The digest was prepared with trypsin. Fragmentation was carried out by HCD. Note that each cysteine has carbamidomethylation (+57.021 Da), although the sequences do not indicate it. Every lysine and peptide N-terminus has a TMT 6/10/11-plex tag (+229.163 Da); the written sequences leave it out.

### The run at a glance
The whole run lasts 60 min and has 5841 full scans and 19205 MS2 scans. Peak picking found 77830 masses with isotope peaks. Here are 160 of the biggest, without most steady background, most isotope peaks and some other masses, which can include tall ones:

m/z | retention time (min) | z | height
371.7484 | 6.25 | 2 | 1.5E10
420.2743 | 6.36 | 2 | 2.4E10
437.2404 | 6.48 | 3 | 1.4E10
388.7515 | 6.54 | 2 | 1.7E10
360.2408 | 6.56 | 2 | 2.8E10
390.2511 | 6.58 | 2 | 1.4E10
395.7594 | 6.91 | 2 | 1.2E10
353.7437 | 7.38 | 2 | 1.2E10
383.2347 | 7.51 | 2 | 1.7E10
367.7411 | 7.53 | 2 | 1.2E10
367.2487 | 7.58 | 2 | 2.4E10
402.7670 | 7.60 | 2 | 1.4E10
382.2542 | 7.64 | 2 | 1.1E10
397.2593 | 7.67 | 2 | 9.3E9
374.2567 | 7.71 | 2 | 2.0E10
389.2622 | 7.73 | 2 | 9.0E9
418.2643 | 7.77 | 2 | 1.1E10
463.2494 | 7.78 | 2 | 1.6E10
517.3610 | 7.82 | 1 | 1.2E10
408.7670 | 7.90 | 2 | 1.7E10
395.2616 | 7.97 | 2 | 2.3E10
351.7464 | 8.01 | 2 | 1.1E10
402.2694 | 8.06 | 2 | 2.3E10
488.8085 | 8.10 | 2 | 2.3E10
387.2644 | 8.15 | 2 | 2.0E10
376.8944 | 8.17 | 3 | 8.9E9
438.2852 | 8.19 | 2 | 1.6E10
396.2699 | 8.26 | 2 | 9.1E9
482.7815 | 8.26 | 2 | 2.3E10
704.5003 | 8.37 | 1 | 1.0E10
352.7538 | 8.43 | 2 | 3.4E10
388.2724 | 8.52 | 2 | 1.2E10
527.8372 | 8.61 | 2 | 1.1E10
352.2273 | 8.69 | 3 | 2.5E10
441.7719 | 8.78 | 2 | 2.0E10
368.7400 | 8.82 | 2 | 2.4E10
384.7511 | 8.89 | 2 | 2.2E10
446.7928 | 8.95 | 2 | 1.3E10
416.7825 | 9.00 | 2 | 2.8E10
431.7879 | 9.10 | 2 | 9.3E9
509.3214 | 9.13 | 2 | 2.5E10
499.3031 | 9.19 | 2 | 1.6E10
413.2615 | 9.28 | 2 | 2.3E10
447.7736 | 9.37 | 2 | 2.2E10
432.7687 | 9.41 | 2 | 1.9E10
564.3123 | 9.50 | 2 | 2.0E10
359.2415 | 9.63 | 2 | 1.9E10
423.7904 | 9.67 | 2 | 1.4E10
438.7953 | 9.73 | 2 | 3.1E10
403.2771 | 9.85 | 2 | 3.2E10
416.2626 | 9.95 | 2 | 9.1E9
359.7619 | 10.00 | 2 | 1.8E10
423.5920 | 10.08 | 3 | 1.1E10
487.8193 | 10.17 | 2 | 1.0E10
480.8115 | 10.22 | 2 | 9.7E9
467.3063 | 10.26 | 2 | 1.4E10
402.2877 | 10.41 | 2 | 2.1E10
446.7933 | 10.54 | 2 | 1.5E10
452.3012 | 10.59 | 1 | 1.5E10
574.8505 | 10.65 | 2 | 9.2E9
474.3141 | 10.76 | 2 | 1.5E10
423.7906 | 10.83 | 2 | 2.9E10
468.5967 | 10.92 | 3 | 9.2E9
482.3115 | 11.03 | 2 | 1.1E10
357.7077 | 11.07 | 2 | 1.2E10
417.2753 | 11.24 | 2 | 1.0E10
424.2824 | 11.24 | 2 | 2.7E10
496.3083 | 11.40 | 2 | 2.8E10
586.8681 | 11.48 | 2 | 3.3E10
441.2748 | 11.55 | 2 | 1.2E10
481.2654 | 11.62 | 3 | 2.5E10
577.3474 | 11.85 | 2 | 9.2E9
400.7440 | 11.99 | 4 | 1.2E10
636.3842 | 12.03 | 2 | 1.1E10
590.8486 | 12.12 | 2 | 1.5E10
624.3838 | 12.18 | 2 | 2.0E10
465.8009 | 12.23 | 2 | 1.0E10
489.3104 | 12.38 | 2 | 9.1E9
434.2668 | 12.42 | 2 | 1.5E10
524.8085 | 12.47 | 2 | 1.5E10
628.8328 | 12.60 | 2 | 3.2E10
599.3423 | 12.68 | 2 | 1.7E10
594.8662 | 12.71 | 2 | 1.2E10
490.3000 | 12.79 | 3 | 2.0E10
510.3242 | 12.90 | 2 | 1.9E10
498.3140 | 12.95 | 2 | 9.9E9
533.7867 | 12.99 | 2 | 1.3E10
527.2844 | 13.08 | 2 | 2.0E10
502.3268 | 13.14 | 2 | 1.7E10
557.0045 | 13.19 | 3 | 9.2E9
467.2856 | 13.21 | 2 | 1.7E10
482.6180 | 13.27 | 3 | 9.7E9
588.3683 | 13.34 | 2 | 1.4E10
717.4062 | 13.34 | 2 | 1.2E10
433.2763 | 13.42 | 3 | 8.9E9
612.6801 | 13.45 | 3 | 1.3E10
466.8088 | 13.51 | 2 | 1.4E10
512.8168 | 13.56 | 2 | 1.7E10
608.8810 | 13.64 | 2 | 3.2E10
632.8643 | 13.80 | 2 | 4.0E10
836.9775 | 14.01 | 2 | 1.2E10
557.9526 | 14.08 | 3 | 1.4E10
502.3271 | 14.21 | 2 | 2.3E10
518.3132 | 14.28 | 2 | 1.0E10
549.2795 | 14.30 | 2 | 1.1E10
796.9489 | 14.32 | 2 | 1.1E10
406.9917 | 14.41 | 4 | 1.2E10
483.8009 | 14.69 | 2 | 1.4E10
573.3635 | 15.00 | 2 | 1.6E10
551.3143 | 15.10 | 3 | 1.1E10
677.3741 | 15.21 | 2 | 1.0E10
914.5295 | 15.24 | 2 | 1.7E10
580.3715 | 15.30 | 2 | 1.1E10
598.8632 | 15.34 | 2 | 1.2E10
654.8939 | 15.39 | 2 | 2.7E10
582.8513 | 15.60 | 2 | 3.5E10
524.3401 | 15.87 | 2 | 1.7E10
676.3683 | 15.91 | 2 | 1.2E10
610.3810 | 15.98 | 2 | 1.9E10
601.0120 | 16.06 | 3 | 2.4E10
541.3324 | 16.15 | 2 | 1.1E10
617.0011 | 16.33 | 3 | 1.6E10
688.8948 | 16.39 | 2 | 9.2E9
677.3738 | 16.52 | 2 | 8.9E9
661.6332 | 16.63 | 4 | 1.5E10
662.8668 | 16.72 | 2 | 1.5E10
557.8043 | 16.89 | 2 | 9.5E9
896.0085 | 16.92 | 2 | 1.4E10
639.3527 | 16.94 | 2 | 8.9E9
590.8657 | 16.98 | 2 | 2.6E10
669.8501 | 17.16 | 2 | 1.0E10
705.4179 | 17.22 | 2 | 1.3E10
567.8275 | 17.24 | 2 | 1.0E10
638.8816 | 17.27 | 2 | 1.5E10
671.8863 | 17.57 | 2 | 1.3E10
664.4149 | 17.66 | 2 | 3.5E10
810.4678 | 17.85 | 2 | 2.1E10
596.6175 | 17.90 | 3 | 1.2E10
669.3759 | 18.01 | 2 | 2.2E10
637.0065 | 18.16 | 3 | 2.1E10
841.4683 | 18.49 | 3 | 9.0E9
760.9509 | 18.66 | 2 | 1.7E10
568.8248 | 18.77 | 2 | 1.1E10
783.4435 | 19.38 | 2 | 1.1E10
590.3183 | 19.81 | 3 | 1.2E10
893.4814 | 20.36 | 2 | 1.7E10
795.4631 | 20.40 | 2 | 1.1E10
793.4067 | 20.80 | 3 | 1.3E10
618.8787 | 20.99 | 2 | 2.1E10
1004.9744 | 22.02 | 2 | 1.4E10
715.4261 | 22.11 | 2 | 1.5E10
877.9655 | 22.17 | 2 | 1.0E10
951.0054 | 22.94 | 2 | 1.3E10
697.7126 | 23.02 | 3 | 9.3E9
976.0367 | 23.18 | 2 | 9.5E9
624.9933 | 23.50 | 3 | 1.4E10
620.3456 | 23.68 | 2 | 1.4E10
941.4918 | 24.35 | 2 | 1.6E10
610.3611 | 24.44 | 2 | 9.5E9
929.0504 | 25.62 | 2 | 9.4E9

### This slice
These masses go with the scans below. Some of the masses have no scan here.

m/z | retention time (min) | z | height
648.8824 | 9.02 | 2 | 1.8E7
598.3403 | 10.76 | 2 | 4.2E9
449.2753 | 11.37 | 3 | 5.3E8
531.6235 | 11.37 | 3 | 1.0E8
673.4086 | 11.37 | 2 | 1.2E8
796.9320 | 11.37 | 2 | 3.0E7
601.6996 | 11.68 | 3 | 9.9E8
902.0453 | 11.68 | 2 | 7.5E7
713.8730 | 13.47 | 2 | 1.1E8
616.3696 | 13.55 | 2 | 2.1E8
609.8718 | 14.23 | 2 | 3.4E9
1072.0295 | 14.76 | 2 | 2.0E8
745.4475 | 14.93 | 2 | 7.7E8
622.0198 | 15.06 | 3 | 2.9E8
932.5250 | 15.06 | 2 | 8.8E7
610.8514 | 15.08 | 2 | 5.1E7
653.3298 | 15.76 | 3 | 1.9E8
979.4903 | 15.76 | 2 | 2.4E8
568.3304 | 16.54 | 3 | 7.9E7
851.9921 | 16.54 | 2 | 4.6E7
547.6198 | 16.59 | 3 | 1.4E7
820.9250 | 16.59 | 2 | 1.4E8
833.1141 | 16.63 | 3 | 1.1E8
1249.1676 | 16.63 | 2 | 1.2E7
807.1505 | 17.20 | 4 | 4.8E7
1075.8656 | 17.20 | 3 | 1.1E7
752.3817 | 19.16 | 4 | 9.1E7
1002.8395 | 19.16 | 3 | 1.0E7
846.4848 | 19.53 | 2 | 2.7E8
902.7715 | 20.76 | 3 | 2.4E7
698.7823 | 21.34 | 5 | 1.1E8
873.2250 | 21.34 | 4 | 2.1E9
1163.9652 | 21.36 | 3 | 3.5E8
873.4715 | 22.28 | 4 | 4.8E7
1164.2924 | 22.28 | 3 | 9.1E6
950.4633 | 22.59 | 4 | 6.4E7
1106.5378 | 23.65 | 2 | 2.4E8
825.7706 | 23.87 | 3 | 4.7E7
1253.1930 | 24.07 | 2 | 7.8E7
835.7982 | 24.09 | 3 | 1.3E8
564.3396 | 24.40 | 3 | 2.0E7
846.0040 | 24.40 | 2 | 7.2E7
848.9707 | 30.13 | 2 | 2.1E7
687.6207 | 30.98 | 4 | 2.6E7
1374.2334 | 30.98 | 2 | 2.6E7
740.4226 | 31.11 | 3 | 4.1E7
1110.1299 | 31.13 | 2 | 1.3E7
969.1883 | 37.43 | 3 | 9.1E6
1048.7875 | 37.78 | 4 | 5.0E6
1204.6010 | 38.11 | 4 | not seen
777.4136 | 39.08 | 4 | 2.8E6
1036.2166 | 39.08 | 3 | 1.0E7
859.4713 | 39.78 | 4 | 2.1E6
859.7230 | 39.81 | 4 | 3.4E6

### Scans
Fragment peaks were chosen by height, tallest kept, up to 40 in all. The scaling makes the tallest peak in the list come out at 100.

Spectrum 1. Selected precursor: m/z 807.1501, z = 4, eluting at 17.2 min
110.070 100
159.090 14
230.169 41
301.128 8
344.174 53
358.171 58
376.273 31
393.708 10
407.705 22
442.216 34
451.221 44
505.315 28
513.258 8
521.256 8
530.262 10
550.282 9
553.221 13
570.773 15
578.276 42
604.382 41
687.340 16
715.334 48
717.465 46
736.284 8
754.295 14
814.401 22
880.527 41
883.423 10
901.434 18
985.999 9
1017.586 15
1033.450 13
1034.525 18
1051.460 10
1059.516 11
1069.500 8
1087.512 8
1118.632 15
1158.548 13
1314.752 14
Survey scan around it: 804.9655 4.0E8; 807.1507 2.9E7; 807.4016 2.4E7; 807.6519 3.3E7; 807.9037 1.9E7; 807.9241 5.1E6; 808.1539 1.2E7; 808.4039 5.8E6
Identified fragments: 376.27 y1 +K, 505.32 y2 +E, 604.38 y3 +V, 717.47 y4 +I, 880.53 y5 +Y, 1017.59 y6 +H, 1118.63 y7 +T, 1314.75 y9 +PV, 986.00 y16++, 1034.53 y17++ +P, 578.28 b3 +TSC, 715.33 b4 +H, 358.17 b4++, 814.40 b5 +V, 407.71 b5++, 901.43 b6 +S, 451.22 b6++, 1087.51 b7 +W, 1158.55 b8 +A, 883.42 b6-H2O, 442.22 b6-H2O++, 1069.50 b7-H2O, 570.77 b8-H2O++, 550.28 a3, 687.34 a4, 1059.52 a7, 301.13 int. HY, 553.22 int. PPEND, 110.07 Imm-H, 159.09 Imm-W, 230.17 whole tag
Best candidate: TSCHVSWAPPENDGGSPVTHYIVEK (99%)

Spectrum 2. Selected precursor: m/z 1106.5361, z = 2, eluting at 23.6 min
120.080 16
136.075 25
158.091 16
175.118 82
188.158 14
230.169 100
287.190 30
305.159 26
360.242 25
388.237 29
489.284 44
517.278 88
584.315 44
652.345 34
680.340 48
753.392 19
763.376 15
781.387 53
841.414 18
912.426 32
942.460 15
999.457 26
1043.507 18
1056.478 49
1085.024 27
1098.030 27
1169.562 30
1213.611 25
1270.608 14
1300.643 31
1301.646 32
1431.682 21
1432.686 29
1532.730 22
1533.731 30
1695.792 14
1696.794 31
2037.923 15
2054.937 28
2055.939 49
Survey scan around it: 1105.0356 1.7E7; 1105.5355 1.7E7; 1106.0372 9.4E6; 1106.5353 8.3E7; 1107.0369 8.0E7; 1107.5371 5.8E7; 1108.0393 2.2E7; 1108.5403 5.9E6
Identified fragments: 175.12 y1 +R, 584.32 y4 +YVF, 841.41 y7 +GAE, 942.46 y8 +T, 1043.51 y9 +T, 1213.61 y11 +GL, 1300.64 y12 +S, 1431.68 y13 +M, 1532.73 y14 +T, 1695.79 y15 +Y, 287.19 b1 +G, 388.24 b2 +T, 517.28 b3 +E, 680.34 b4 +Y, 781.39 b5 +T, 912.43 b6 +M, 999.46 b7 +S, 1056.48 b8 +G, 1169.56 b9 +L, 1270.61 b10 +T, 158.09 y1-NH3, 305.16 y2-NH3, 763.38 b5-H2O, 360.24 a2, 489.28 a3, 652.35 a4, 753.39 a5, 1098.03 prec-NH3++, 120.08 Imm-F, 136.08 Imm-Y, 230.17 whole tag, 1301.65 y12 isotope, 1432.69 y13 isotope, 1533.73 y14 isotope
Best candidate: GTEYTMSGLTTGAEYVFR (99%)

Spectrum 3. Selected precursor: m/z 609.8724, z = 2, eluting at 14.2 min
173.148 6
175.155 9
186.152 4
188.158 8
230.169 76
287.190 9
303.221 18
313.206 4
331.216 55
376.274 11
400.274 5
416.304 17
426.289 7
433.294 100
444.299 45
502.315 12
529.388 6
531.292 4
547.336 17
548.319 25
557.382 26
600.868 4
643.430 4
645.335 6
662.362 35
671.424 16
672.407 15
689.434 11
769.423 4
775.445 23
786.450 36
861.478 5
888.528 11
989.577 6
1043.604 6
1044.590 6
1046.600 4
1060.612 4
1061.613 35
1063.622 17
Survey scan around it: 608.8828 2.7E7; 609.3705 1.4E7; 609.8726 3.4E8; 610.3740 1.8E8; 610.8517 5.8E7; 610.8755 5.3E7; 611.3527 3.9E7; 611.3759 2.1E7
Identified fragments: 376.27 y1 +K, 433.29 y2 +G, 548.32 y3 +D, 888.53 y6 +QVI, 331.22 b1 +T, 671.42 b4 +QVI, 786.45 b5 +D, 531.29 y3-NH3, 769.42 b5-NH3, 303.22 a1, 643.43 a4, 600.87 prec-H2O++, 230.17 whole tag
Best candidate: TQVIDGK (30%)

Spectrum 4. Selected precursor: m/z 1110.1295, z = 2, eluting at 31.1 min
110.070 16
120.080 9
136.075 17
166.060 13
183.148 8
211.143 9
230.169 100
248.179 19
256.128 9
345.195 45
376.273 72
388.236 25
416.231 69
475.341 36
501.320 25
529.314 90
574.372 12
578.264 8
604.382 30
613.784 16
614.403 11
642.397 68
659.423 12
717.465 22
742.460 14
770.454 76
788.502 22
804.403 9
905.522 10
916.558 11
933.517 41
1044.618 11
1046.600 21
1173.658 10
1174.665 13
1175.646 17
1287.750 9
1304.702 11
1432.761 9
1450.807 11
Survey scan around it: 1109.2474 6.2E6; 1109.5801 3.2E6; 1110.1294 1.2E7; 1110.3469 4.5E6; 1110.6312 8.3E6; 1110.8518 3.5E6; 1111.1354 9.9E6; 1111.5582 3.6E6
Identified fragments: 376.27 y1 +K, 475.34 y2 +V, 604.38 y3 +E, 717.47 y4 +L, 788.50 y5 +A, 916.56 y6 +Q, 1044.62 y7 +Q, 1173.66 y8 +E, 345.20 b1 +D, 416.23 b2 +A, 529.31 b3 +L, 642.40 b4 +L, 770.45 b5 +Q, 933.52 b6 +Y, 1046.60 b7 +L, 1175.65 b8 +E, 388.24 a2, 501.32 a3, 614.40 a4, 742.46 a5, 905.52 a6, 136.08 Imm-Y, 230.17 whole tag, 1174.67 y8 isotope
Best candidate: DALLQYLEQQALEVK (99%)

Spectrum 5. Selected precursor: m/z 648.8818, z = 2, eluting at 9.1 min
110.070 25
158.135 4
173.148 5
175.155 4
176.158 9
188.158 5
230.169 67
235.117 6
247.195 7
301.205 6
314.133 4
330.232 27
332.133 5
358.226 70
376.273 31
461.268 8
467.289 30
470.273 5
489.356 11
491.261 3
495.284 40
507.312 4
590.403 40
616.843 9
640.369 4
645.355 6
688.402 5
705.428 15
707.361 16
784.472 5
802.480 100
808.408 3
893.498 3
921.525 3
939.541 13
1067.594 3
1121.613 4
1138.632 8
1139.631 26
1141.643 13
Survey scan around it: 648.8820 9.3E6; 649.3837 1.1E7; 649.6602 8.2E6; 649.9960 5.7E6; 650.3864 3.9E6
Identified fragments: 376.27 y1 +K, 489.36 y2 +L, 590.40 y3 +T, 705.43 y4 +D, 802.48 y5 +P, 939.54 y6 +H, 470.27 y6++, 358.23 b1 +Q, 495.28 b2 +H, 707.36 b4 +PD, 808.41 b5 +T, 688.40 y4-NH3, 784.47 y5-H2O, 921.53 y6-H2O, 461.27 y6-H2O++, 330.23 a1, 467.29 a2, 640.37 prec-NH3++, 235.12 int. HP, 314.13 int. PDT, 110.07 Imm-H, 230.17 whole tag
Best candidate: QHPDTLK (50%); else QHPDTIK (50%)
The sequence fits with Ile and with Leu.

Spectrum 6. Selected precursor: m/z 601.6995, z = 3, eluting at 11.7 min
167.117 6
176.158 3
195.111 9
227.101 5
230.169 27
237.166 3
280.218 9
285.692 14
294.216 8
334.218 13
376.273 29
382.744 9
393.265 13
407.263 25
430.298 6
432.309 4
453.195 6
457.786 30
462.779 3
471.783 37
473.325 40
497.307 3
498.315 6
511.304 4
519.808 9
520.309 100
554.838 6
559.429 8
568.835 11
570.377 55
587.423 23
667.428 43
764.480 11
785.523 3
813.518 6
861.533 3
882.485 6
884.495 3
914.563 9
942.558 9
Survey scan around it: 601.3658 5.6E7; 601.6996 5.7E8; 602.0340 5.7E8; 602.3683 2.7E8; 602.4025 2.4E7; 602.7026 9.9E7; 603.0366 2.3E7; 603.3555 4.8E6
Identified fragments: 376.27 y1 +K, 473.33 y2 +P, 237.17 y2++, 570.38 y3 +P, 285.69 y3++, 667.43 y4 +P, 334.22 y4++, 764.48 y5 +P, 382.74 y5++, 861.53 y6 +P, 587.42 b1 +K, 294.22 b1++, 813.52 b3 +PE, 407.26 b3++, 942.56 b4 +E, 471.78 b4++, 520.31 b5++ +P, 568.84 b6++ +P, 462.78 b4-H2O++, 511.30 b5-H2O++, 559.43 a1, 785.52 a3, 914.56 a4, 167.12 int. PP-CO, 195.11 int. PP, 227.10 int. PE, 453.20 int. PEEP, 230.17 whole tag
Best candidate: KPEEPPPPPK (99%)

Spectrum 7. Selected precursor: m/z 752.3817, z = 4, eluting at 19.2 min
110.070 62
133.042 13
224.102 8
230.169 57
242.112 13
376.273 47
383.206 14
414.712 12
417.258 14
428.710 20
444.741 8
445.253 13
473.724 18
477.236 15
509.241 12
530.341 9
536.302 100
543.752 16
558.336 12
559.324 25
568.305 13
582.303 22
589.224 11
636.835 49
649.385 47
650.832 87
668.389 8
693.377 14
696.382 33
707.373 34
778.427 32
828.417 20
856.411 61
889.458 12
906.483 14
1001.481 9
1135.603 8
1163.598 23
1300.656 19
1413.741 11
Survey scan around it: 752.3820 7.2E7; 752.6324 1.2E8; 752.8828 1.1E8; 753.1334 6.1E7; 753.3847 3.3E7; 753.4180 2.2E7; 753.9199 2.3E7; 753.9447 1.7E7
Identified fragments: 376.27 y1 +K, 536.30 y2 +C, 649.39 y3 +L, 778.43 y4 +E, 906.48 y5 +Q, 559.32 b3 +LSE, 696.38 b4 +H, 856.41 b5 +C, 428.71 b5++, 477.24 b6++ +P, 1163.60 b8 +PL, 582.30 b8++, 1300.66 b9 +H, 650.83 b9++, 1413.74 b10 +I, 707.37 b10++, 1001.48 b16++, 889.46 y5-NH3, 444.74 y5-H2O++, 668.39 a4, 828.42 a5, 1135.60 a8, 224.10 int. PGS-H2O, 242.11 int. PGS, 445.25 int. PPLH, 558.34 int. PPLHI, 589.22 int. PGSMSE, 110.07 Imm-H, 133.04 Imm-C(cam), 230.17 whole tag
Best candidate: LSEHCPPLHIPGSMSEVQELCK (99%)

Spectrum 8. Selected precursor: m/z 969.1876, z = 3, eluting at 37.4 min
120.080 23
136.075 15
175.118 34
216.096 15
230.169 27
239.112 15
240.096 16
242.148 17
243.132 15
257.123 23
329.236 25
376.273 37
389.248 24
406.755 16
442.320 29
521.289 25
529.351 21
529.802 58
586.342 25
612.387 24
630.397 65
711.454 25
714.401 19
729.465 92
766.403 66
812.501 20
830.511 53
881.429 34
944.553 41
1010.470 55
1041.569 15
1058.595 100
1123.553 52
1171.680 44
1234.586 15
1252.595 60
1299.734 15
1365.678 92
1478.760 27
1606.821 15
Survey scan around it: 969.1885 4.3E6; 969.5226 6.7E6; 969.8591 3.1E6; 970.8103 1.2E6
Identified fragments: 175.12 y1 +R, 389.25 y3 +TL, 766.40 y6 +TFE, 881.43 y7 +D, 1010.47 y8 +E, 1123.55 y9 +I, 1252.60 y10 +E, 1365.68 y11 +I, 1478.76 y12 +I, 1606.82 y13 +Q, 329.24 b1 +V, 442.32 b2 +I, 529.35 b3 +S, 630.40 b4 +T, 729.47 b5 +V, 830.51 b6 +T, 944.55 b7 +N, 1058.60 b8 +N, 1171.68 b9 +I, 1299.73 b10 +Q, 1234.59 y10-H2O, 612.39 b4-H2O, 711.45 b5-H2O, 812.50 b6-H2O, 1041.57 b8-NH3, 216.10 int. TN, 242.15 int. IQ, 243.13 int. IE, 257.12 int. QQ, 120.08 Imm-F, 230.17 whole tag
Best candidate: VISTVTNNIQQIIEIEDTFETLR (99%)

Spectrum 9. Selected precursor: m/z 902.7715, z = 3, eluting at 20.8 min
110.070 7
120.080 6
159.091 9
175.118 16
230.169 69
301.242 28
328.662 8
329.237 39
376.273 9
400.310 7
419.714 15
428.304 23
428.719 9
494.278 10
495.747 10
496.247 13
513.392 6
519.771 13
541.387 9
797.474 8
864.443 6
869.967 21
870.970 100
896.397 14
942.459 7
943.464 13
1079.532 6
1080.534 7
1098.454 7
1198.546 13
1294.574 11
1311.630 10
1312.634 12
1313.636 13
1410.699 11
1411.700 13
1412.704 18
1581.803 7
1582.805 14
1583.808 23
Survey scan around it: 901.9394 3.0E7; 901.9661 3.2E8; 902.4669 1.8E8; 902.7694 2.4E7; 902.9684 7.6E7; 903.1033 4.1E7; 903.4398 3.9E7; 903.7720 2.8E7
Identified fragments: 175.12 y1 +R, 896.40 y9, 1098.45 y11 +SD, 1294.57 y13 +PV, 328.66 b4++, 428.72 b6++ +VT, 419.71 b6-H2O++, 519.77 b8-H2O++, 110.07 Imm-H, 159.09 Imm-W, 230.17 whole tag
Best candidate: SDHSVTLSWVAPVSDGGGGLCGYR (90%)

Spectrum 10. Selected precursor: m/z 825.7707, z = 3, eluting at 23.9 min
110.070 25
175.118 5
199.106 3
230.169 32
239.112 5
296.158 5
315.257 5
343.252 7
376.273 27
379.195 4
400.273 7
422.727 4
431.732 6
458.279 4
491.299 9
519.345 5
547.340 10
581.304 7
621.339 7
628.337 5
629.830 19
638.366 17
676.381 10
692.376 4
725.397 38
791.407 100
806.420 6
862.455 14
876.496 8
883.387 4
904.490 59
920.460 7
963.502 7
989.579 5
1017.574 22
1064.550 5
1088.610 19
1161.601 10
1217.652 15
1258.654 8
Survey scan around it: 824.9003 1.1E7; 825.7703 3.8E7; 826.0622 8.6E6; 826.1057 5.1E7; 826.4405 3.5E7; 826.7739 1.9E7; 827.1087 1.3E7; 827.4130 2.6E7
Identified fragments: 376.27 y1 +K, 491.30 y2 +D, 638.37 y3 +F, 725.40 y4 +S, 862.46 y5 +H, 431.73 y5++, 963.50 y6 +T, 1064.55 y7 +T, 1161.60 y8 +P, 581.30 y8++, 1258.65 y9 +P, 629.83 y9++, 343.25 b1 +L, 400.27 b2 +G, 547.34 b3 +F, 676.38 b4 +E, 791.41 b5 +D, 904.49 b6 +L, 1017.57 b7 +I, 1088.61 b8 +A, 1217.65 b9 +E, 621.34 y3-NH3, 422.73 y5-H2O++, 315.26 a1, 519.35 a3, 876.50 a6, 989.58 a7, 199.11 int. PT, 239.11 int. TH, 296.16 int. PPT, 110.07 Imm-H, 230.17 whole tag
Best candidate: LGFEDLIAEPPTTHSFDK (99%)

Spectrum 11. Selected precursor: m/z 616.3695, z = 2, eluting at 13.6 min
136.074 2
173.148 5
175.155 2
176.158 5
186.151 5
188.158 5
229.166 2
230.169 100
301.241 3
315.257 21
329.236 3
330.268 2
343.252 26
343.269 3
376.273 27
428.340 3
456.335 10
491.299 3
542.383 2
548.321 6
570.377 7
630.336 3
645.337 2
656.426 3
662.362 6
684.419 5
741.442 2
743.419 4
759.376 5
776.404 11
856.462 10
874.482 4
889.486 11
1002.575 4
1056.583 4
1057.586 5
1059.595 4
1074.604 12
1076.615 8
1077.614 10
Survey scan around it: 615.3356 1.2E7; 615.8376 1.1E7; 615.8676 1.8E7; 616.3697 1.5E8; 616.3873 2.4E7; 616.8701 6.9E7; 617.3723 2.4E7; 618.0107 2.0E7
Identified fragments: 376.27 y1 +K, 491.30 y2 +D, 548.32 y3 +G, 662.36 y4 +N, 776.40 y5 +N, 889.49 y6 +L, 343.25 b1 +L, 456.34 b2 +L, 570.38 b3 +N, 684.42 b4 +N, 741.44 b5 +G, 856.46 b6 +D, 645.34 y4-NH3, 759.38 y5-NH3, 315.26 a1, 428.34 a2, 542.38 a3, 656.43 a4, 230.17 whole tag
Best candidate: LLNNGDK (99%)

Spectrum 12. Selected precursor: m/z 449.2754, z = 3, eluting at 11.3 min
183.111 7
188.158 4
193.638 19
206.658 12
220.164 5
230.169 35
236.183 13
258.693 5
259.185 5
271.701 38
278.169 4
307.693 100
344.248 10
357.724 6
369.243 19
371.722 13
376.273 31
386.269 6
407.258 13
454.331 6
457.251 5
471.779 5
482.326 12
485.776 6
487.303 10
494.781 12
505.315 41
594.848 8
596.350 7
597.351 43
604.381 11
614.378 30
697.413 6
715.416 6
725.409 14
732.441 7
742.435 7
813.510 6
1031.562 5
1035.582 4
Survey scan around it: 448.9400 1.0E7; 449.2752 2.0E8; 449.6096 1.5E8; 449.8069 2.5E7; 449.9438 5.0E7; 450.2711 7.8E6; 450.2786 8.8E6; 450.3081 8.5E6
Identified fragments: 376.27 y1 +K, 505.32 y2 +E, 604.38 y3 +V, 732.44 y4 +Q, 386.27 b1 +R, 193.64 b1++, 614.38 b3 +LD, 307.69 b3++, 742.44 b4 +Q, 371.72 b4++, 485.78 b6++ +VE, 487.30 y2-H2O, 715.42 y4-NH3, 471.78 y6-H2O++, 482.33 b2-NH3, 597.35 b3-NH3, 725.41 b4-NH3, 230.17 whole tag
Best candidate: RLDQVEK (99%)

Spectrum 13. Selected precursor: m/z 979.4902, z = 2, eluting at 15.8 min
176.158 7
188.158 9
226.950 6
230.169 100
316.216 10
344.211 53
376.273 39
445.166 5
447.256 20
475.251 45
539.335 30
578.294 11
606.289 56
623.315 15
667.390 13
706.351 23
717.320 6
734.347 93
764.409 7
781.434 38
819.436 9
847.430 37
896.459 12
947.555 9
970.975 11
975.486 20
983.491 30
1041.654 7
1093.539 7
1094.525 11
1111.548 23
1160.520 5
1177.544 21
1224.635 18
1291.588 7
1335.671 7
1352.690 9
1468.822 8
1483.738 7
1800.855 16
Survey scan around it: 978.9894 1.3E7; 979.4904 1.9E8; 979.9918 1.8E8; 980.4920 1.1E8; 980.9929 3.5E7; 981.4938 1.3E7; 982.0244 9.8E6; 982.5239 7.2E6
Identified fragments: 376.27 y1 +K, 539.34 y2 +Y, 667.39 y3 +Q, 781.43 y4 +N, 896.46 y5 +D, 983.49 y6 +S, 1111.55 y7 +Q, 1224.64 y8 +I, 1352.69 y9 +Q, 1483.74 y10 +M, 344.21 b1 +N, 475.25 b2 +M, 606.29 b3 +M, 734.35 b4 +Q, 847.43 b5 +I, 975.49 b6 +Q, 1177.54 b8 +SD, 1291.59 b9 +N, 764.41 y4-NH3, 1093.54 y7-H2O, 1094.53 y7-NH3, 1335.67 y9-NH3, 717.32 b4-NH3, 1160.52 b8-NH3, 316.22 a1, 447.26 a2, 578.29 a3, 706.35 a4, 819.44 a5, 970.98 prec-NH3++, 445.17 int. QSDN, 230.17 whole tag
Best candidate: NMMQIQSDNQYK (99%)

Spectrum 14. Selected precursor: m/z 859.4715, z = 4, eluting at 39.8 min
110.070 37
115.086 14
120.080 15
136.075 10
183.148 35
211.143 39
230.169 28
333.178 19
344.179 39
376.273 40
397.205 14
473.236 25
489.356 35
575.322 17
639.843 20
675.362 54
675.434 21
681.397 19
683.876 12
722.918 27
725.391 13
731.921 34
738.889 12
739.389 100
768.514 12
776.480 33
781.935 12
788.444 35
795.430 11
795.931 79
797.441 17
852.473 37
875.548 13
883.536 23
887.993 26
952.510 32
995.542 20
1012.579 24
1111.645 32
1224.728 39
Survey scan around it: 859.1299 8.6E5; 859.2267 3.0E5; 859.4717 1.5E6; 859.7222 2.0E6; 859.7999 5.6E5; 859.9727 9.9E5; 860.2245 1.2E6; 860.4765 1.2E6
Identified fragments: 376.27 y1 +K, 489.36 y2 +L, 675.43 y3 +W, 776.48 y4 +T, 875.55 y5 +V, 883.54 b6, 575.32 b8++ +HE, 639.84 b9++ +E, 675.36 b10++ +A, 739.39 b11++ +Q, 795.93 b12++ +L, 852.47 b13++ +L, 887.99 b14++ +A, 952.51 b15++ +E, 110.07 Imm-H, 230.17 whole tag
Best candidate: EVLAQLHEEAQLLAELSDQAAAVTWLK (98%)

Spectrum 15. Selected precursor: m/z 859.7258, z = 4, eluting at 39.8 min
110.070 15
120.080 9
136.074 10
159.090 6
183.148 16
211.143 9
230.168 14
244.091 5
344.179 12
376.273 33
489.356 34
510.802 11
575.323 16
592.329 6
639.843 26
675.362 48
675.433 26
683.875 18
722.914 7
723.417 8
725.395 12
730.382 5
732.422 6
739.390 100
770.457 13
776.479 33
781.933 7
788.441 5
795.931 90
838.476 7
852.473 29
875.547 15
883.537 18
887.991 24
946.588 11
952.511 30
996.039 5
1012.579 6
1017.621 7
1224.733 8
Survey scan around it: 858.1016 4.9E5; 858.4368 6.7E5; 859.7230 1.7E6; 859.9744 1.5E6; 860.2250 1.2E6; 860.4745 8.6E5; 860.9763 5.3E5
Identified fragments: 376.27 y1 +K, 489.36 y2 +L, 675.43 y3 +W, 776.48 y4 +T, 875.55 y5 +V, 946.59 y6 +A, 1017.62 y7 +A, 770.46 b5, 883.54 b6 +L, 510.80 b7++ +H, 575.32 b8++ +E, 639.84 b9++ +E, 675.36 b10++ +A, 739.39 b11++ +Q, 795.93 b12++ +L, 852.47 b13++ +L, 887.99 b14++ +A, 952.51 b15++ +E, 730.38 b11-H2O++, 244.09 int. DQ, 110.07 Imm-H, 159.09 Imm-W, 230.17 whole tag
Best candidate: EVLAQLHEEAQLLAELSDQAAAVTWLK isolated at M+1 (99%)

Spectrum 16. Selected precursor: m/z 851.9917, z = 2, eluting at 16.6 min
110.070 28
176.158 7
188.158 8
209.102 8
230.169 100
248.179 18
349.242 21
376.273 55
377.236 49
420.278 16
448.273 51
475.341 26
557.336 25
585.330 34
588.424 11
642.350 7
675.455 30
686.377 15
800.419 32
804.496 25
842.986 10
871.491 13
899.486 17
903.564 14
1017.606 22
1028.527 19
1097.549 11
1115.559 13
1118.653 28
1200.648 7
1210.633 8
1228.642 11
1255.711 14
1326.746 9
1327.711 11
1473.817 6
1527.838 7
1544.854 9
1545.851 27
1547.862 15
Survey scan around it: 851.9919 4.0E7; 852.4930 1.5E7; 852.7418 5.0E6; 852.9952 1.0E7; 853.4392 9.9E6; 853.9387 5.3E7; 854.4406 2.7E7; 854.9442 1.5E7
Identified fragments: 376.27 y1 +K, 475.34 y2 +V, 588.42 y3 +L, 675.46 y4 +S, 804.50 y5 +E, 903.56 y6 +V, 1017.61 y7 +N, 1118.65 y8 +T, 1255.71 y9 +H, 1326.75 y10 +A, 377.24 b1 +F, 448.27 b2 +A, 585.33 b3 +H, 686.38 b4 +T, 800.42 b5 +N, 899.49 b6 +V, 1028.53 b7 +E, 1115.56 b8 +S, 1228.64 b9 +L, 1327.71 b10 +V, 1097.55 b8-H2O, 1210.63 b9-H2O, 349.24 a1, 420.28 a2, 557.34 a3, 871.49 a6, 1200.65 a9, 842.99 prec-H2O++, 209.10 int. AH, 110.07 Imm-H, 230.17 whole tag
Best candidate: FAHTNVESLVK (99%)

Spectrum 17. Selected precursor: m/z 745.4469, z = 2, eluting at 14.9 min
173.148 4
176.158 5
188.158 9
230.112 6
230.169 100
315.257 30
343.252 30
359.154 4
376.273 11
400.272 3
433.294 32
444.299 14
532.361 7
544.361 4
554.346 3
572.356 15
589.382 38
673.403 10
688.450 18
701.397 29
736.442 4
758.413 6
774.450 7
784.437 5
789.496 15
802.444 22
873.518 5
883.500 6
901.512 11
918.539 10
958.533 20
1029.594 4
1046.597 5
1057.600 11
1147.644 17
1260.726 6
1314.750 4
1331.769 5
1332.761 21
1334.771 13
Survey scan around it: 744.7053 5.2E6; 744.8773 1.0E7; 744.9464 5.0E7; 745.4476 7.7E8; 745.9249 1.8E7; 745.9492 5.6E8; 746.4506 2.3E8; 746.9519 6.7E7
Identified fragments: 376.27 y1 +K, 433.29 y2 +G, 532.36 y3 +V, 589.38 y4 +G, 688.45 y5 +V, 789.50 y6 +T, 918.54 y7 +E, 1046.60 y8 +Q, 1147.64 y9 +T, 343.25 b1 +I, 444.30 b2 +T, 572.36 b3 +Q, 701.40 b4 +E, 802.44 b5 +T, 901.51 b6 +V, 958.53 b7 +G, 1057.60 b8 +V, 554.35 b3-H2O, 784.44 b5-H2O, 883.50 b6-H2O, 315.26 a1, 544.36 a3, 673.40 a4, 774.45 a5, 873.52 a6, 736.44 prec-H2O++, 230.11 int. TQ, 359.15 int. TQE, 230.17 whole tag
Best candidate: ITQETVGVGK (99%)

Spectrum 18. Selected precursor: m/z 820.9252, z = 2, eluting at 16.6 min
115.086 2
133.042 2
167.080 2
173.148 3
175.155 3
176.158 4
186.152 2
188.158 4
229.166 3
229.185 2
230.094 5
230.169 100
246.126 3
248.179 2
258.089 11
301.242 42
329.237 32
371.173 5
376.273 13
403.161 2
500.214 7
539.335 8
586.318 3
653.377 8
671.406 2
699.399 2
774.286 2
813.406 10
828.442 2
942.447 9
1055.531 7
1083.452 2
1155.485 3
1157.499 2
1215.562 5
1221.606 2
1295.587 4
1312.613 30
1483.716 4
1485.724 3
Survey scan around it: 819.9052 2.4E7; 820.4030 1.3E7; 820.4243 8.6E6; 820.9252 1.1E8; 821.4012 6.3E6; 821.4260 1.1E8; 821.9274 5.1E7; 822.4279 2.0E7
Identified fragments: 376.27 y1 +K, 539.34 y2 +Y, 653.38 y3 +N, 813.41 y4 +C, 942.45 y5 +E, 1055.53 y6 +L, 1215.56 y7 +C, 1312.61 y8 +P, 329.24 b1 +V, 586.32 b3 +PC, 699.40 b4 +L, 828.44 b5 +E, 1295.59 y8-NH3, 301.24 a1, 671.41 a4, 230.09 int. PC-CO, 258.09 int. PC, 371.17 int. PCL, 403.16 int. CLE, 500.21 int. PCLE, 774.29 int. PCLECN, 133.04 Imm-C(cam), 230.17 whole tag
Best candidate: VPCLECNYK (99%)

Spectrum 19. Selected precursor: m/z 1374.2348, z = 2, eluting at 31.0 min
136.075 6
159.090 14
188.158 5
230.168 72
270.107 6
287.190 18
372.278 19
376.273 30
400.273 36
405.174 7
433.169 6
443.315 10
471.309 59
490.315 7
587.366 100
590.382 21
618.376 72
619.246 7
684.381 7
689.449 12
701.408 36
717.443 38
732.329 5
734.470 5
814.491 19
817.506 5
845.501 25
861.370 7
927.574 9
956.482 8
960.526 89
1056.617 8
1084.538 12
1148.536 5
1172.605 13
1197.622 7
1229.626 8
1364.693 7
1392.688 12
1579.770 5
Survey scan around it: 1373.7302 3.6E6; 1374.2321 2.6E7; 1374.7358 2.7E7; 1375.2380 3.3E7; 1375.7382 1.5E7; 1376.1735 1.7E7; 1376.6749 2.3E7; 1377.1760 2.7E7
Identified fragments: 376.27 y1 +K, 490.32 y2 +N, 587.37 y3 +P, 701.41 y4 +N, 814.49 y5 +L, 927.57 y6 +I, 1056.62 y7 +E, 287.19 b1 +G, 400.27 b2 +L, 471.31 b3 +A, 618.38 b4 +F, 717.44 b5 +V, 845.50 b6 +Q, 960.53 b7 +D, 1172.61 b9 +PD, 1229.63 b10 +G, 1392.69 b11 +Y, 684.38 y4-NH3, 372.28 a2, 443.32 a3, 590.38 a4, 689.45 a5, 817.51 a6, 1364.69 a11, 270.11 int. PDG, 433.17 int. PDGY, 619.25 int. PDGYW, 732.33 int. PDGYWI, 136.08 Imm-Y, 159.09 Imm-W, 230.17 whole tag
Best candidate: GLAFVQDPDGYWIEILNPNK (99%)

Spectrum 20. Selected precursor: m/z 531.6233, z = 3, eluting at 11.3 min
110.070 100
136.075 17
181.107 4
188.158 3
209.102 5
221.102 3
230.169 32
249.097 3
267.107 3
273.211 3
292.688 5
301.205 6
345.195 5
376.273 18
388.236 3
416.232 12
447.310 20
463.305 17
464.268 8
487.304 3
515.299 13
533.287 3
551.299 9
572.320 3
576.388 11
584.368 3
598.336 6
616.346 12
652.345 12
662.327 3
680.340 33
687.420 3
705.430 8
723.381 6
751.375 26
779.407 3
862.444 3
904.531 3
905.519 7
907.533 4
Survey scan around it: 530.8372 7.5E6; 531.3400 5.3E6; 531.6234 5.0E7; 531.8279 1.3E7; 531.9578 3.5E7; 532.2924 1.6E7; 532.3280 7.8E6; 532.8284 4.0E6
Identified fragments: 376.27 y1 +K, 447.31 y2 +A, 584.37 y3 +H, 292.69 y3++, 345.20 b1 +D, 416.23 b2 +A, 515.30 b3 +V, 616.35 b4 +T, 779.41 b5 +Y, 598.34 b4-H2O, 862.44 b6-H2O, 388.24 a2, 487.30 a3, 181.11 int. HA-CO, 209.10 int. HA, 249.10 int. EH-H2O, 267.11 int. EH, 110.07 Imm-H, 136.08 Imm-Y, 230.17 whole tag
Best candidate: DAVTYTEHAK (98%)

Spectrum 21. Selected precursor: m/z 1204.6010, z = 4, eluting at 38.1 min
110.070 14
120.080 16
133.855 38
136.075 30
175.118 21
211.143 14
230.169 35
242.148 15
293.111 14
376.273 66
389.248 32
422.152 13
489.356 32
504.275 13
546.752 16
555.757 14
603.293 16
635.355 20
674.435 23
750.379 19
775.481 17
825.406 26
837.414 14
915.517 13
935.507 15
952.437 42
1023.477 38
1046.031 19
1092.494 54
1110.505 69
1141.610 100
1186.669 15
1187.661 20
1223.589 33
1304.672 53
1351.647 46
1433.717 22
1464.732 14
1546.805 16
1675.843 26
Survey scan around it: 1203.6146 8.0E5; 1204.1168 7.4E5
Identified fragments: 175.12 y1 +R, 389.25 y3 +LT, 504.28 y4 +D, 915.52 y8, 1141.61 y10 +PE, 1304.67 y11 +Y, 1433.72 y12 +E, 1546.81 y13 +L, 1675.84 y14 +E, 635.36 b3 +IYE, 750.38 b4 +D, 837.41 b5 +S, 952.44 b6 +D, 1023.48 b7 +A, 1110.51 b8 +S, 1223.59 b9 +L, 1351.65 b10 +Q, 1464.73 b11 +L, 1092.49 b8-H2O, 211.14 int. PL, 242.15 int. LQ, 293.11 int. YE, 422.15 int. YEE, 120.08 Imm-F, 136.08 Imm-Y, 230.17 whole tag
Best candidate: IYEDSDASLQLQGFYEEVANPLLTNVELEYPENAILDLTR isolated at M+1 (85%)

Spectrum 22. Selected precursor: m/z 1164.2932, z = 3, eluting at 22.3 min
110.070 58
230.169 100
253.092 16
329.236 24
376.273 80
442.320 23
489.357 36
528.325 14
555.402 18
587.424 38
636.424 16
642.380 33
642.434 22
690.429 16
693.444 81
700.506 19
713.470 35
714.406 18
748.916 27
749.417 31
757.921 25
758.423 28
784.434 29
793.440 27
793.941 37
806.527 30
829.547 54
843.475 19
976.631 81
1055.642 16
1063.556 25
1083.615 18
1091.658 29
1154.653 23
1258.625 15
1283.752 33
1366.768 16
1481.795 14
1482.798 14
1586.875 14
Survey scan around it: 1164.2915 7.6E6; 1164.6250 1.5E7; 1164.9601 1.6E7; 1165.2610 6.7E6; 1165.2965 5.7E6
Identified fragments: 376.27 y1 +K, 489.36 y2 +I, 636.42 y3 +F, 693.44 y4 +G, 806.53 y5 +I, 976.63 y7 +GL, 1091.66 y8 +N[Deamidated], 1366.77 y11 +SST, 1481.80 y12 +D, 587.42 b1 +K, 700.51 b2 +I, 829.55 b3 +E, 1055.64 b5 +PE, 528.33 b5++, 1283.75 b7 +LD, 642.38 b7++, 714.41 b9++ +GS, 757.92 b10++ +S, 793.44 b11++ +A, 748.92 b10-H2O++, 784.43 b11-H2O++, 253.09 int. HD, 110.07 Imm-H, 230.17 whole tag, 749.42 b10-H2O++ isotope, 758.42 b10++ isotope, 793.94 b11++ isotope, 1482.80 y12 isotope
Best candidate: KIEPELDGSSAVTSHDSSTN[Deamidated]GLIGFIK (99%)

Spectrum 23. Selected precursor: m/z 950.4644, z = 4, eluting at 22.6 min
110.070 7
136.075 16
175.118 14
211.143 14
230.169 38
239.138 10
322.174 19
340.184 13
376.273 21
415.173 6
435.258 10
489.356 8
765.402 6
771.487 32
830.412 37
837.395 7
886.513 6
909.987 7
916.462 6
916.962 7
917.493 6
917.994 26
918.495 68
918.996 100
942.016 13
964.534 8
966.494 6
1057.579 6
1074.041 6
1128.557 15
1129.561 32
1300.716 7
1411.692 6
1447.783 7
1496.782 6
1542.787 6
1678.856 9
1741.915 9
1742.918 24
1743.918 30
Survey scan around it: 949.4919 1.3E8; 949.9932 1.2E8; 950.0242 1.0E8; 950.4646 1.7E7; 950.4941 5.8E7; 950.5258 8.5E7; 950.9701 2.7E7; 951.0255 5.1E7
Identified fragments: 175.12 y1 +R, 830.41 y7, 964.53 b6, 415.17 y3-NH3, 239.14 b2-H2O++, 916.46 b14-H2O++, 916.96 b14-NH3++, 966.49 b15-NH3++, 1074.04 b17-NH3++, 110.07 Imm-H, 136.08 Imm-Y, 230.17 whole tag
Best candidate: HQQLLDLAQDHFSSVSQVYEEDAVPSITPCR (60%)

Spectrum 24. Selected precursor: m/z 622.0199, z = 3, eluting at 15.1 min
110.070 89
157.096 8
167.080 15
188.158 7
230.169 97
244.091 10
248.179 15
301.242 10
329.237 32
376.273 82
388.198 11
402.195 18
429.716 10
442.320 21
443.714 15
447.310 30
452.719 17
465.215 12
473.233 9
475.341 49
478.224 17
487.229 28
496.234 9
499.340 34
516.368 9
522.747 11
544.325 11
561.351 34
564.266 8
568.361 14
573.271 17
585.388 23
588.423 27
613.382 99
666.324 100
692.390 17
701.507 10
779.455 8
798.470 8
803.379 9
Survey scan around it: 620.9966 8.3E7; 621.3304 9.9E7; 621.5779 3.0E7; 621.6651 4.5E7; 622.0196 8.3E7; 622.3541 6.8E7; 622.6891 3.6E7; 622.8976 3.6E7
Identified fragments: 376.27 y1 +K, 475.34 y2 +V, 588.42 y3 +I, 701.51 y4 +L, 666.32 b4, 803.38 b5 +H, 402.20 b5++, 452.72 b6++ +T, 496.23 b7++ +S, 443.71 b6-H2O++, 487.23 b7-H2O++, 522.75 b8-H2O++, 573.27 b9-H2O++, 110.07 Imm-H, 230.17 whole tag
Best candidate: YGTDHTSATLIVK (99%)

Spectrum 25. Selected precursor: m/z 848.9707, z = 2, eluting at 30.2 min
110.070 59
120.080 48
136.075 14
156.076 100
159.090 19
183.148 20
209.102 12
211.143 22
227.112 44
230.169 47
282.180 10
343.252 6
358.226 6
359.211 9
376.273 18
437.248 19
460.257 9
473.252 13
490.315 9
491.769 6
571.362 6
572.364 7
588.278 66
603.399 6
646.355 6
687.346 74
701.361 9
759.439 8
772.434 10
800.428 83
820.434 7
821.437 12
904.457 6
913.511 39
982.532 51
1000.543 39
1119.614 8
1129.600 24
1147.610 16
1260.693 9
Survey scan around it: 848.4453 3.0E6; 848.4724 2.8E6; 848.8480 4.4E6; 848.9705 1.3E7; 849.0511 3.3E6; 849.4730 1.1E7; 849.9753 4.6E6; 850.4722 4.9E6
Identified fragments: 156.08 y1 +H, 227.11 y2 +A, 437.25 y4 +PL, 358.23 b1 +Q, 473.25 b2 +D, 588.28 b3 +D, 687.35 b4 +V, 800.43 b5 +L, 913.51 b6 +I, 1000.54 b7 +S, 1147.61 b8 +F, 1260.69 b9 +L, 209.10 y2-H2O, 982.53 b7-H2O, 1129.60 b8-H2O, 772.43 a5, 1119.61 a8, 183.15 int. LP-CO, 211.14 int. LP, 282.18 int. PLA, 110.07 Imm-H, 120.08 Imm-F, 230.17 whole tag
Best candidate: QDDVLISFLPLAH (99%)

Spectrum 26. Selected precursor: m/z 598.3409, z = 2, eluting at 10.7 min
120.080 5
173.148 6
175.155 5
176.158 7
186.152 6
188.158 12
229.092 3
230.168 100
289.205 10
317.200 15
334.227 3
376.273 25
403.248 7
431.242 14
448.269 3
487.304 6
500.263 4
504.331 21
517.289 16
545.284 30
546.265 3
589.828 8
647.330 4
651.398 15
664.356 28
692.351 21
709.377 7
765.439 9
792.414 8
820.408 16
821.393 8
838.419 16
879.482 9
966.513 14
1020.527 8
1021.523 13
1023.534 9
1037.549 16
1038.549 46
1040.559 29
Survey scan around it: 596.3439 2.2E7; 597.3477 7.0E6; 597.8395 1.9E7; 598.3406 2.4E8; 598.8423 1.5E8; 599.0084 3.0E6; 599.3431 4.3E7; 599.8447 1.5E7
Identified fragments: -
Best candidate: unidentified

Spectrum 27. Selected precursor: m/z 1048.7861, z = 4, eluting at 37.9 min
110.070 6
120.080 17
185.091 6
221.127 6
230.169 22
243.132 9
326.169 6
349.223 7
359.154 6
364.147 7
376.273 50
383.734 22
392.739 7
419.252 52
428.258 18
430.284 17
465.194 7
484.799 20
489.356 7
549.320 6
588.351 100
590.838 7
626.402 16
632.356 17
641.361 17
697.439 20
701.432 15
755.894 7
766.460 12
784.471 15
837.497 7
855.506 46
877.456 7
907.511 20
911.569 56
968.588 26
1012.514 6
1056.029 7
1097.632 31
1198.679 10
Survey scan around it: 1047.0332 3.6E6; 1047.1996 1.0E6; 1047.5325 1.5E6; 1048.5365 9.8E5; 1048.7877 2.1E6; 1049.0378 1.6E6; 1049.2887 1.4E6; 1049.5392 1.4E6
Identified fragments: 376.27 y1 +K, 588.35 y3 +PD, 701.43 y4 +I, 911.57 y6 +PL, 755.89 y12++, 1012.51 y17++, 1056.03 y18++ +S, 430.28 b2 +IS, 626.40 b4 +PV, 697.44 b5 +A, 784.47 b6 +S, 855.51 b7 +A, 968.59 b8 +L, 1097.63 b9 +E, 1198.68 b10 +T, 766.46 b6-H2O, 837.50 b7-H2O, 185.09 int. SP, 243.13 int. LE, 326.17 int. IPD, 359.15 int. SGVD, 364.15 int. TFD, 465.19 int. TTFD, 110.07 Imm-H, 120.08 Imm-F, 230.17 whole tag
Best candidate: ISPVASALETTFDVTATFSGVDLEGGTCSHPLIPDK isolated at M+1 (90%)

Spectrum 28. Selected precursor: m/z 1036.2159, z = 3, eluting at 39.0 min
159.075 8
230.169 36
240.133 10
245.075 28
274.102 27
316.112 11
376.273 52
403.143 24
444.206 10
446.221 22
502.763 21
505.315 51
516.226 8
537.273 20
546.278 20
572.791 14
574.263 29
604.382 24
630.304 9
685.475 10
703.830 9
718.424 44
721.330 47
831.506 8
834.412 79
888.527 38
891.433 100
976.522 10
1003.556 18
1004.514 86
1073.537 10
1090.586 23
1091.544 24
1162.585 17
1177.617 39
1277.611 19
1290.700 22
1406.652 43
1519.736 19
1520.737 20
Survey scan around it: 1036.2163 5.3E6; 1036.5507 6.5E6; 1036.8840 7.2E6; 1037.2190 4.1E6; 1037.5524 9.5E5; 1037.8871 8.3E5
Identified fragments: 376.27 y1 +K, 505.32 y2 +E, 604.38 y3 +V, 718.42 y4 +N, 831.51 y5 +L, 888.53 y6 +G, 1003.56 y7 +D, 1090.59 y8 +S, 1177.62 y9 +S, 1290.70 y10 +I, 574.26 b3 +DND, 721.33 b4 +F, 834.41 b5 +L, 891.43 b6 +G, 1004.51 b7 +L, 1091.54 b8 +S, 1162.59 b9 +A, 1277.61 b10 +D, 1406.65 b11 +E, 1519.74 b12 +L, 1073.54 b8-H2O, 976.52 a7, 159.08 int. SA, 245.08 int. DE, 274.10 int. SAD, 316.11 int. ADE, 403.14 int. SADE, 230.17 whole tag, 1520.74 b12 isotope
Best candidate: DNDFLGLSADELIAIISSDGLNVEK (99%)

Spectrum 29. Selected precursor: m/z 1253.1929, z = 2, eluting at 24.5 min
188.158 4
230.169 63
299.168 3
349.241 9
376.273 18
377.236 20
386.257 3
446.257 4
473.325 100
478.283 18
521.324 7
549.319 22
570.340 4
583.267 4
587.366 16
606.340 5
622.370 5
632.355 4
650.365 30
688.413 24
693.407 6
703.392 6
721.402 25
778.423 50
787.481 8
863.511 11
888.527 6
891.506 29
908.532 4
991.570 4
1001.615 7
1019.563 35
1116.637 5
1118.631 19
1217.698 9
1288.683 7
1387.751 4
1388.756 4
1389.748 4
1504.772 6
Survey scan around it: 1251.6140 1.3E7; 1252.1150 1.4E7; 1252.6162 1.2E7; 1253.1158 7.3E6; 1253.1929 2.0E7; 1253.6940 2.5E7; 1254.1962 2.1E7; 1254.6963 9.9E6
Identified fragments: 376.27 y1 +K, 473.33 y2 +P, 587.37 y3 +N, 688.41 y4 +T, 787.48 y5 +V, 888.53 y6 +T, 1001.62 y7 +L, 1116.64 y8 +D, 1288.68 y10 +GD, 1387.75 y11 +V, 377.24 b1 +F, 478.28 b2 +T, 549.32 b3 +A, 650.37 b4 +T, 721.40 b5 +A, 778.42 b6 +G, 891.51 b7 +I, 1019.56 b8 +Q, 1118.63 b9 +V, 1217.70 b10 +V, 1389.75 b12 +GD, 1504.77 b13 +D, 570.34 y3-NH3, 632.36 b4-H2O, 703.39 b5-H2O, 349.24 a1, 521.32 a3, 622.37 a4, 693.41 a5, 863.51 a7, 991.57 a8, 299.17 int. GIQ, 230.17 whole tag, 1388.76 y11 isotope
Best candidate: FTATAGIQVVGDDLTVTNPK (99%)

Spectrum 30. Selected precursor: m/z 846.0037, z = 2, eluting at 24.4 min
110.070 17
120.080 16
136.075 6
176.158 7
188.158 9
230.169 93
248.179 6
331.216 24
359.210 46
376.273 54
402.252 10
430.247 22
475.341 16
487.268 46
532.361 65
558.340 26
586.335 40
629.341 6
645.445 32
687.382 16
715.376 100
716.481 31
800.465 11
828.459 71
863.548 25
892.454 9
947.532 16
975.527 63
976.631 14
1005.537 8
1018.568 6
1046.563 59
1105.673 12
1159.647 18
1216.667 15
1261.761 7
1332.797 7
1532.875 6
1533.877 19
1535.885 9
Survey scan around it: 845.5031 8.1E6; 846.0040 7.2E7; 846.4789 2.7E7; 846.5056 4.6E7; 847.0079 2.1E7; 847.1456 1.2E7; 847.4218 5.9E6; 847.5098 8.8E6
Identified fragments: 376.27 y1 +K, 475.34 y2 +V, 532.36 y3 +G, 645.45 y4 +I, 716.48 y5 +A, 863.55 y6 +F, 976.63 y7 +L, 1105.67 y8 +E, 1261.76 y10 +GV, 1332.80 y11 +A, 359.21 b1 +E, 430.25 b2 +A, 487.27 b3 +G, 586.34 b4 +V, 715.38 b5 +E, 828.46 b6 +L, 975.53 b7 +F, 1046.56 b8 +A, 1159.65 b9 +I, 1216.67 b10 +G, 331.22 a1, 402.25 a2, 558.34 a4, 687.38 a5, 800.47 a6, 947.53 a7, 1018.57 a8, 120.08 Imm-F, 230.17 whole tag
Best candidate: EAGVELFAIGVK (99%)

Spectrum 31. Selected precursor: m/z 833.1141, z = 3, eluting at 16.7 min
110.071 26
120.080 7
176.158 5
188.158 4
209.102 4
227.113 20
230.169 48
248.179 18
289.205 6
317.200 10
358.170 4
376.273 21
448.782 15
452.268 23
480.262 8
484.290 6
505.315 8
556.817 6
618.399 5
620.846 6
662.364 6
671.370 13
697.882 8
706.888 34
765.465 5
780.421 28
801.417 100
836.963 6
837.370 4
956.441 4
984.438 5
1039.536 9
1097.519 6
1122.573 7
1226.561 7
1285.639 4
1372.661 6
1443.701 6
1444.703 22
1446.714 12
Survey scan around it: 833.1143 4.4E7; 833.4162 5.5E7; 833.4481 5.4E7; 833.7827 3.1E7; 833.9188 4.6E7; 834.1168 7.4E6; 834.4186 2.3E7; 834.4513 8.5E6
Identified fragments: 227.11 y2 +HA, 448.78 b4++, 556.82 b6++ +SE, 620.85 b8++ +AG, 671.37 b9++ +T, 706.89 b10++ +A, 780.42 b11++ +F, 836.96 b12++ +I, 209.10 y2-H2O, 662.36 b9-H2O++, 697.88 b10-H2O++, 358.17 int. QTQ, 110.07 Imm-H, 120.08 Imm-F, 230.17 whole tag
Best candidate: PKPDSEAGTAFIQTQQLHA (90%)

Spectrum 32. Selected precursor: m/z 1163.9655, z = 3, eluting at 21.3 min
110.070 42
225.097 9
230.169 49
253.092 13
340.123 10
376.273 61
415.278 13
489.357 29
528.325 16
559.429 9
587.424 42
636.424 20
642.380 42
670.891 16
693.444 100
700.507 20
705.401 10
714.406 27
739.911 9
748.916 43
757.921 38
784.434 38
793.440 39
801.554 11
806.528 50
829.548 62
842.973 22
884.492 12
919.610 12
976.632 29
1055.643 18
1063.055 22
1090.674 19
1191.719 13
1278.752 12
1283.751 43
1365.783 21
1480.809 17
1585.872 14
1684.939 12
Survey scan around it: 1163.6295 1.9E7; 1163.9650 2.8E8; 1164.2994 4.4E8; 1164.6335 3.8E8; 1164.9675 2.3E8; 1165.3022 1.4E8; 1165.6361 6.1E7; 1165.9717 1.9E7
Compared with scan 22, the neutral mass is about 0.98 Da lighter. The peaks in common include scan 22's b10++, b11++, y1, y2, y3, y4, y5 and y7. Shifted by that mass: that scan's y8 to 1090.67, y11 to 1365.78, y12 to 1480.81.
Identified fragments: 376.27 y1 +K, 489.36 y2 +I, 636.42 y3 +F, 693.44 y4 +G, 806.53 y5 +I, 919.61 y6 +L, 976.63 y7 +G, 1090.67 y8 +N, 1191.72 y9 +T, 1278.75 y10 +S, 1365.78 y11 +S, 1480.81 y12 +D, 587.42 b1 +K, 700.51 b2 +I, 829.55 b3 +E, 415.28 b3++, 1055.64 b5 +PE, 528.33 b5++, 1283.75 b7 +LD, 642.38 b7++, 670.89 b8++ +G, 714.41 b9++ +S, 757.92 b10++ +S, 1585.87 b11 +A, 793.44 b11++, 1684.94 b12 +V, 842.97 b12++, 1063.06 b16++, 705.40 b9-H2O++, 748.92 b10-H2O++, 784.43 b11-H2O++, 884.49 b13-H2O++, 559.43 a1, 801.55 a3, 225.10 int. SH, 253.09 int. HD, 340.12 int. SHD, 110.07 Imm-H, 230.17 whole tag
Best candidate: KIEPELDGSSAVTSHDSSTNGLIGFIK (99%)

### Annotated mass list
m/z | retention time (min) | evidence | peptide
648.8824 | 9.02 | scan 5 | QHPDTLK (I or L uncertain)
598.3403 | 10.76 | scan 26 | unlabelled
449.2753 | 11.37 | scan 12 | RLDQVEK
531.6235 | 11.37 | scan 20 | DAVTYTEHAK
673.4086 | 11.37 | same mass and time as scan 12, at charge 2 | RLDQVEK
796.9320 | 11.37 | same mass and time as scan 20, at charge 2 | DAVTYTEHAK
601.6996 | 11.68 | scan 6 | KPEEPPPPPK
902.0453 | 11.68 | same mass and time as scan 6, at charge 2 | KPEEPPPPPK
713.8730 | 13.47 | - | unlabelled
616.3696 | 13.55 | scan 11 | LLNNGDK
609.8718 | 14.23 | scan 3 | TQVIDGK (only a guess)
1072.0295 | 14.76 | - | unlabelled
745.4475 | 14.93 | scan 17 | ITQETVGVGK
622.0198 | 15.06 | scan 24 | YGTDHTSATLIVK
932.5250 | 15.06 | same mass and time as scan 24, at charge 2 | YGTDHTSATLIVK
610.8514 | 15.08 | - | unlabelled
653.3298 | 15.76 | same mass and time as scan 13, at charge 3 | NMMQIQSDNQYK
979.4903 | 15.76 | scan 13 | NMMQIQSDNQYK
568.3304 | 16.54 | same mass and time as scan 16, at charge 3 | FAHTNVESLVK
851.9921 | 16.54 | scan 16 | FAHTNVESLVK
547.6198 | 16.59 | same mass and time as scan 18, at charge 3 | VPCLECNYK
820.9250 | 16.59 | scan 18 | VPCLECNYK
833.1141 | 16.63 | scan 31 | PKPDSEAGTAFIQTQQLHA
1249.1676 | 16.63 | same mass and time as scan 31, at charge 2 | PKPDSEAGTAFIQTQQLHA
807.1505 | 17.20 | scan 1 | TSCHVSWAPPENDGGSPVTHYIVEK
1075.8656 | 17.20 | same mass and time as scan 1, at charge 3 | TSCHVSWAPPENDGGSPVTHYIVEK
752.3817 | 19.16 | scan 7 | LSEHCPPLHIPGSMSEVQELCK
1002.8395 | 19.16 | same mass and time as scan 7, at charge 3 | LSEHCPPLHIPGSMSEVQELCK
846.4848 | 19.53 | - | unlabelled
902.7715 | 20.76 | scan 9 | SDHSVTLSWVAPVSDGGGGLCGYR
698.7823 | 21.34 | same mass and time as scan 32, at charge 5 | KIEPELDGSSAVTSHDSSTNGLIGFIK
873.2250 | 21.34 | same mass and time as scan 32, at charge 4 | KIEPELDGSSAVTSHDSSTNGLIGFIK
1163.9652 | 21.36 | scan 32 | KIEPELDGSSAVTSHDSSTNGLIGFIK
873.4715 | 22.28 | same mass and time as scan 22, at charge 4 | KIEPELDGSSAVTSHDSSTN[Deamidated]GLIGFIK
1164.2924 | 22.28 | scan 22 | KIEPELDGSSAVTSHDSSTN[Deamidated]GLIGFIK
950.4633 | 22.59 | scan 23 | HQQLLDLAQDHFSSVSQVYEEDAVPSITPCR (uncertain)
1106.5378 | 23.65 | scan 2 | GTEYTMSGLTTGAEYVFR
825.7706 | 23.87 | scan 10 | LGFEDLIAEPPTTHSFDK
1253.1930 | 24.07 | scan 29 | FTATAGIQVVGDDLTVTNPK
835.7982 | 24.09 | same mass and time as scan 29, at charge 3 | FTATAGIQVVGDDLTVTNPK
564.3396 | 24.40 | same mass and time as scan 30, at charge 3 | EAGVELFAIGVK
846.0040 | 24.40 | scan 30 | EAGVELFAIGVK
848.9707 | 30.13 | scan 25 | QDDVLISFLPLAH
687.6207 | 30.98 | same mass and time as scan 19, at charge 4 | GLAFVQDPDGYWIEILNPNK
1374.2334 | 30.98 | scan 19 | GLAFVQDPDGYWIEILNPNK
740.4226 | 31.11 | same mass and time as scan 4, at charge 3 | DALLQYLEQQALEVK
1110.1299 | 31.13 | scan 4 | DALLQYLEQQALEVK
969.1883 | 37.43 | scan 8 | VISTVTNNIQQIIEIEDTFETLR
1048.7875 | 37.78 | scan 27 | ISPVASALETTFDVTATFSGVDLEGGTCSHPLIPDK isolated at M+1
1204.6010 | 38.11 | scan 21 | IYEDSDASLQLQGFYEEVANPLLTNVELEYPENAILDLTR isolated at M+1
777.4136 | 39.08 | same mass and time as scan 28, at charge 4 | DNDFLGLSADELIAIISSDGLNVEK
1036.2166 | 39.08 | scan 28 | DNDFLGLSADELIAIISSDGLNVEK
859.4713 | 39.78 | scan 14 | EVLAQLHEEAQLLAELSDQAAAVTWLK
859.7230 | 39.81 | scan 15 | EVLAQLHEEAQLLAELSDQAAAVTWLK isolated at M+1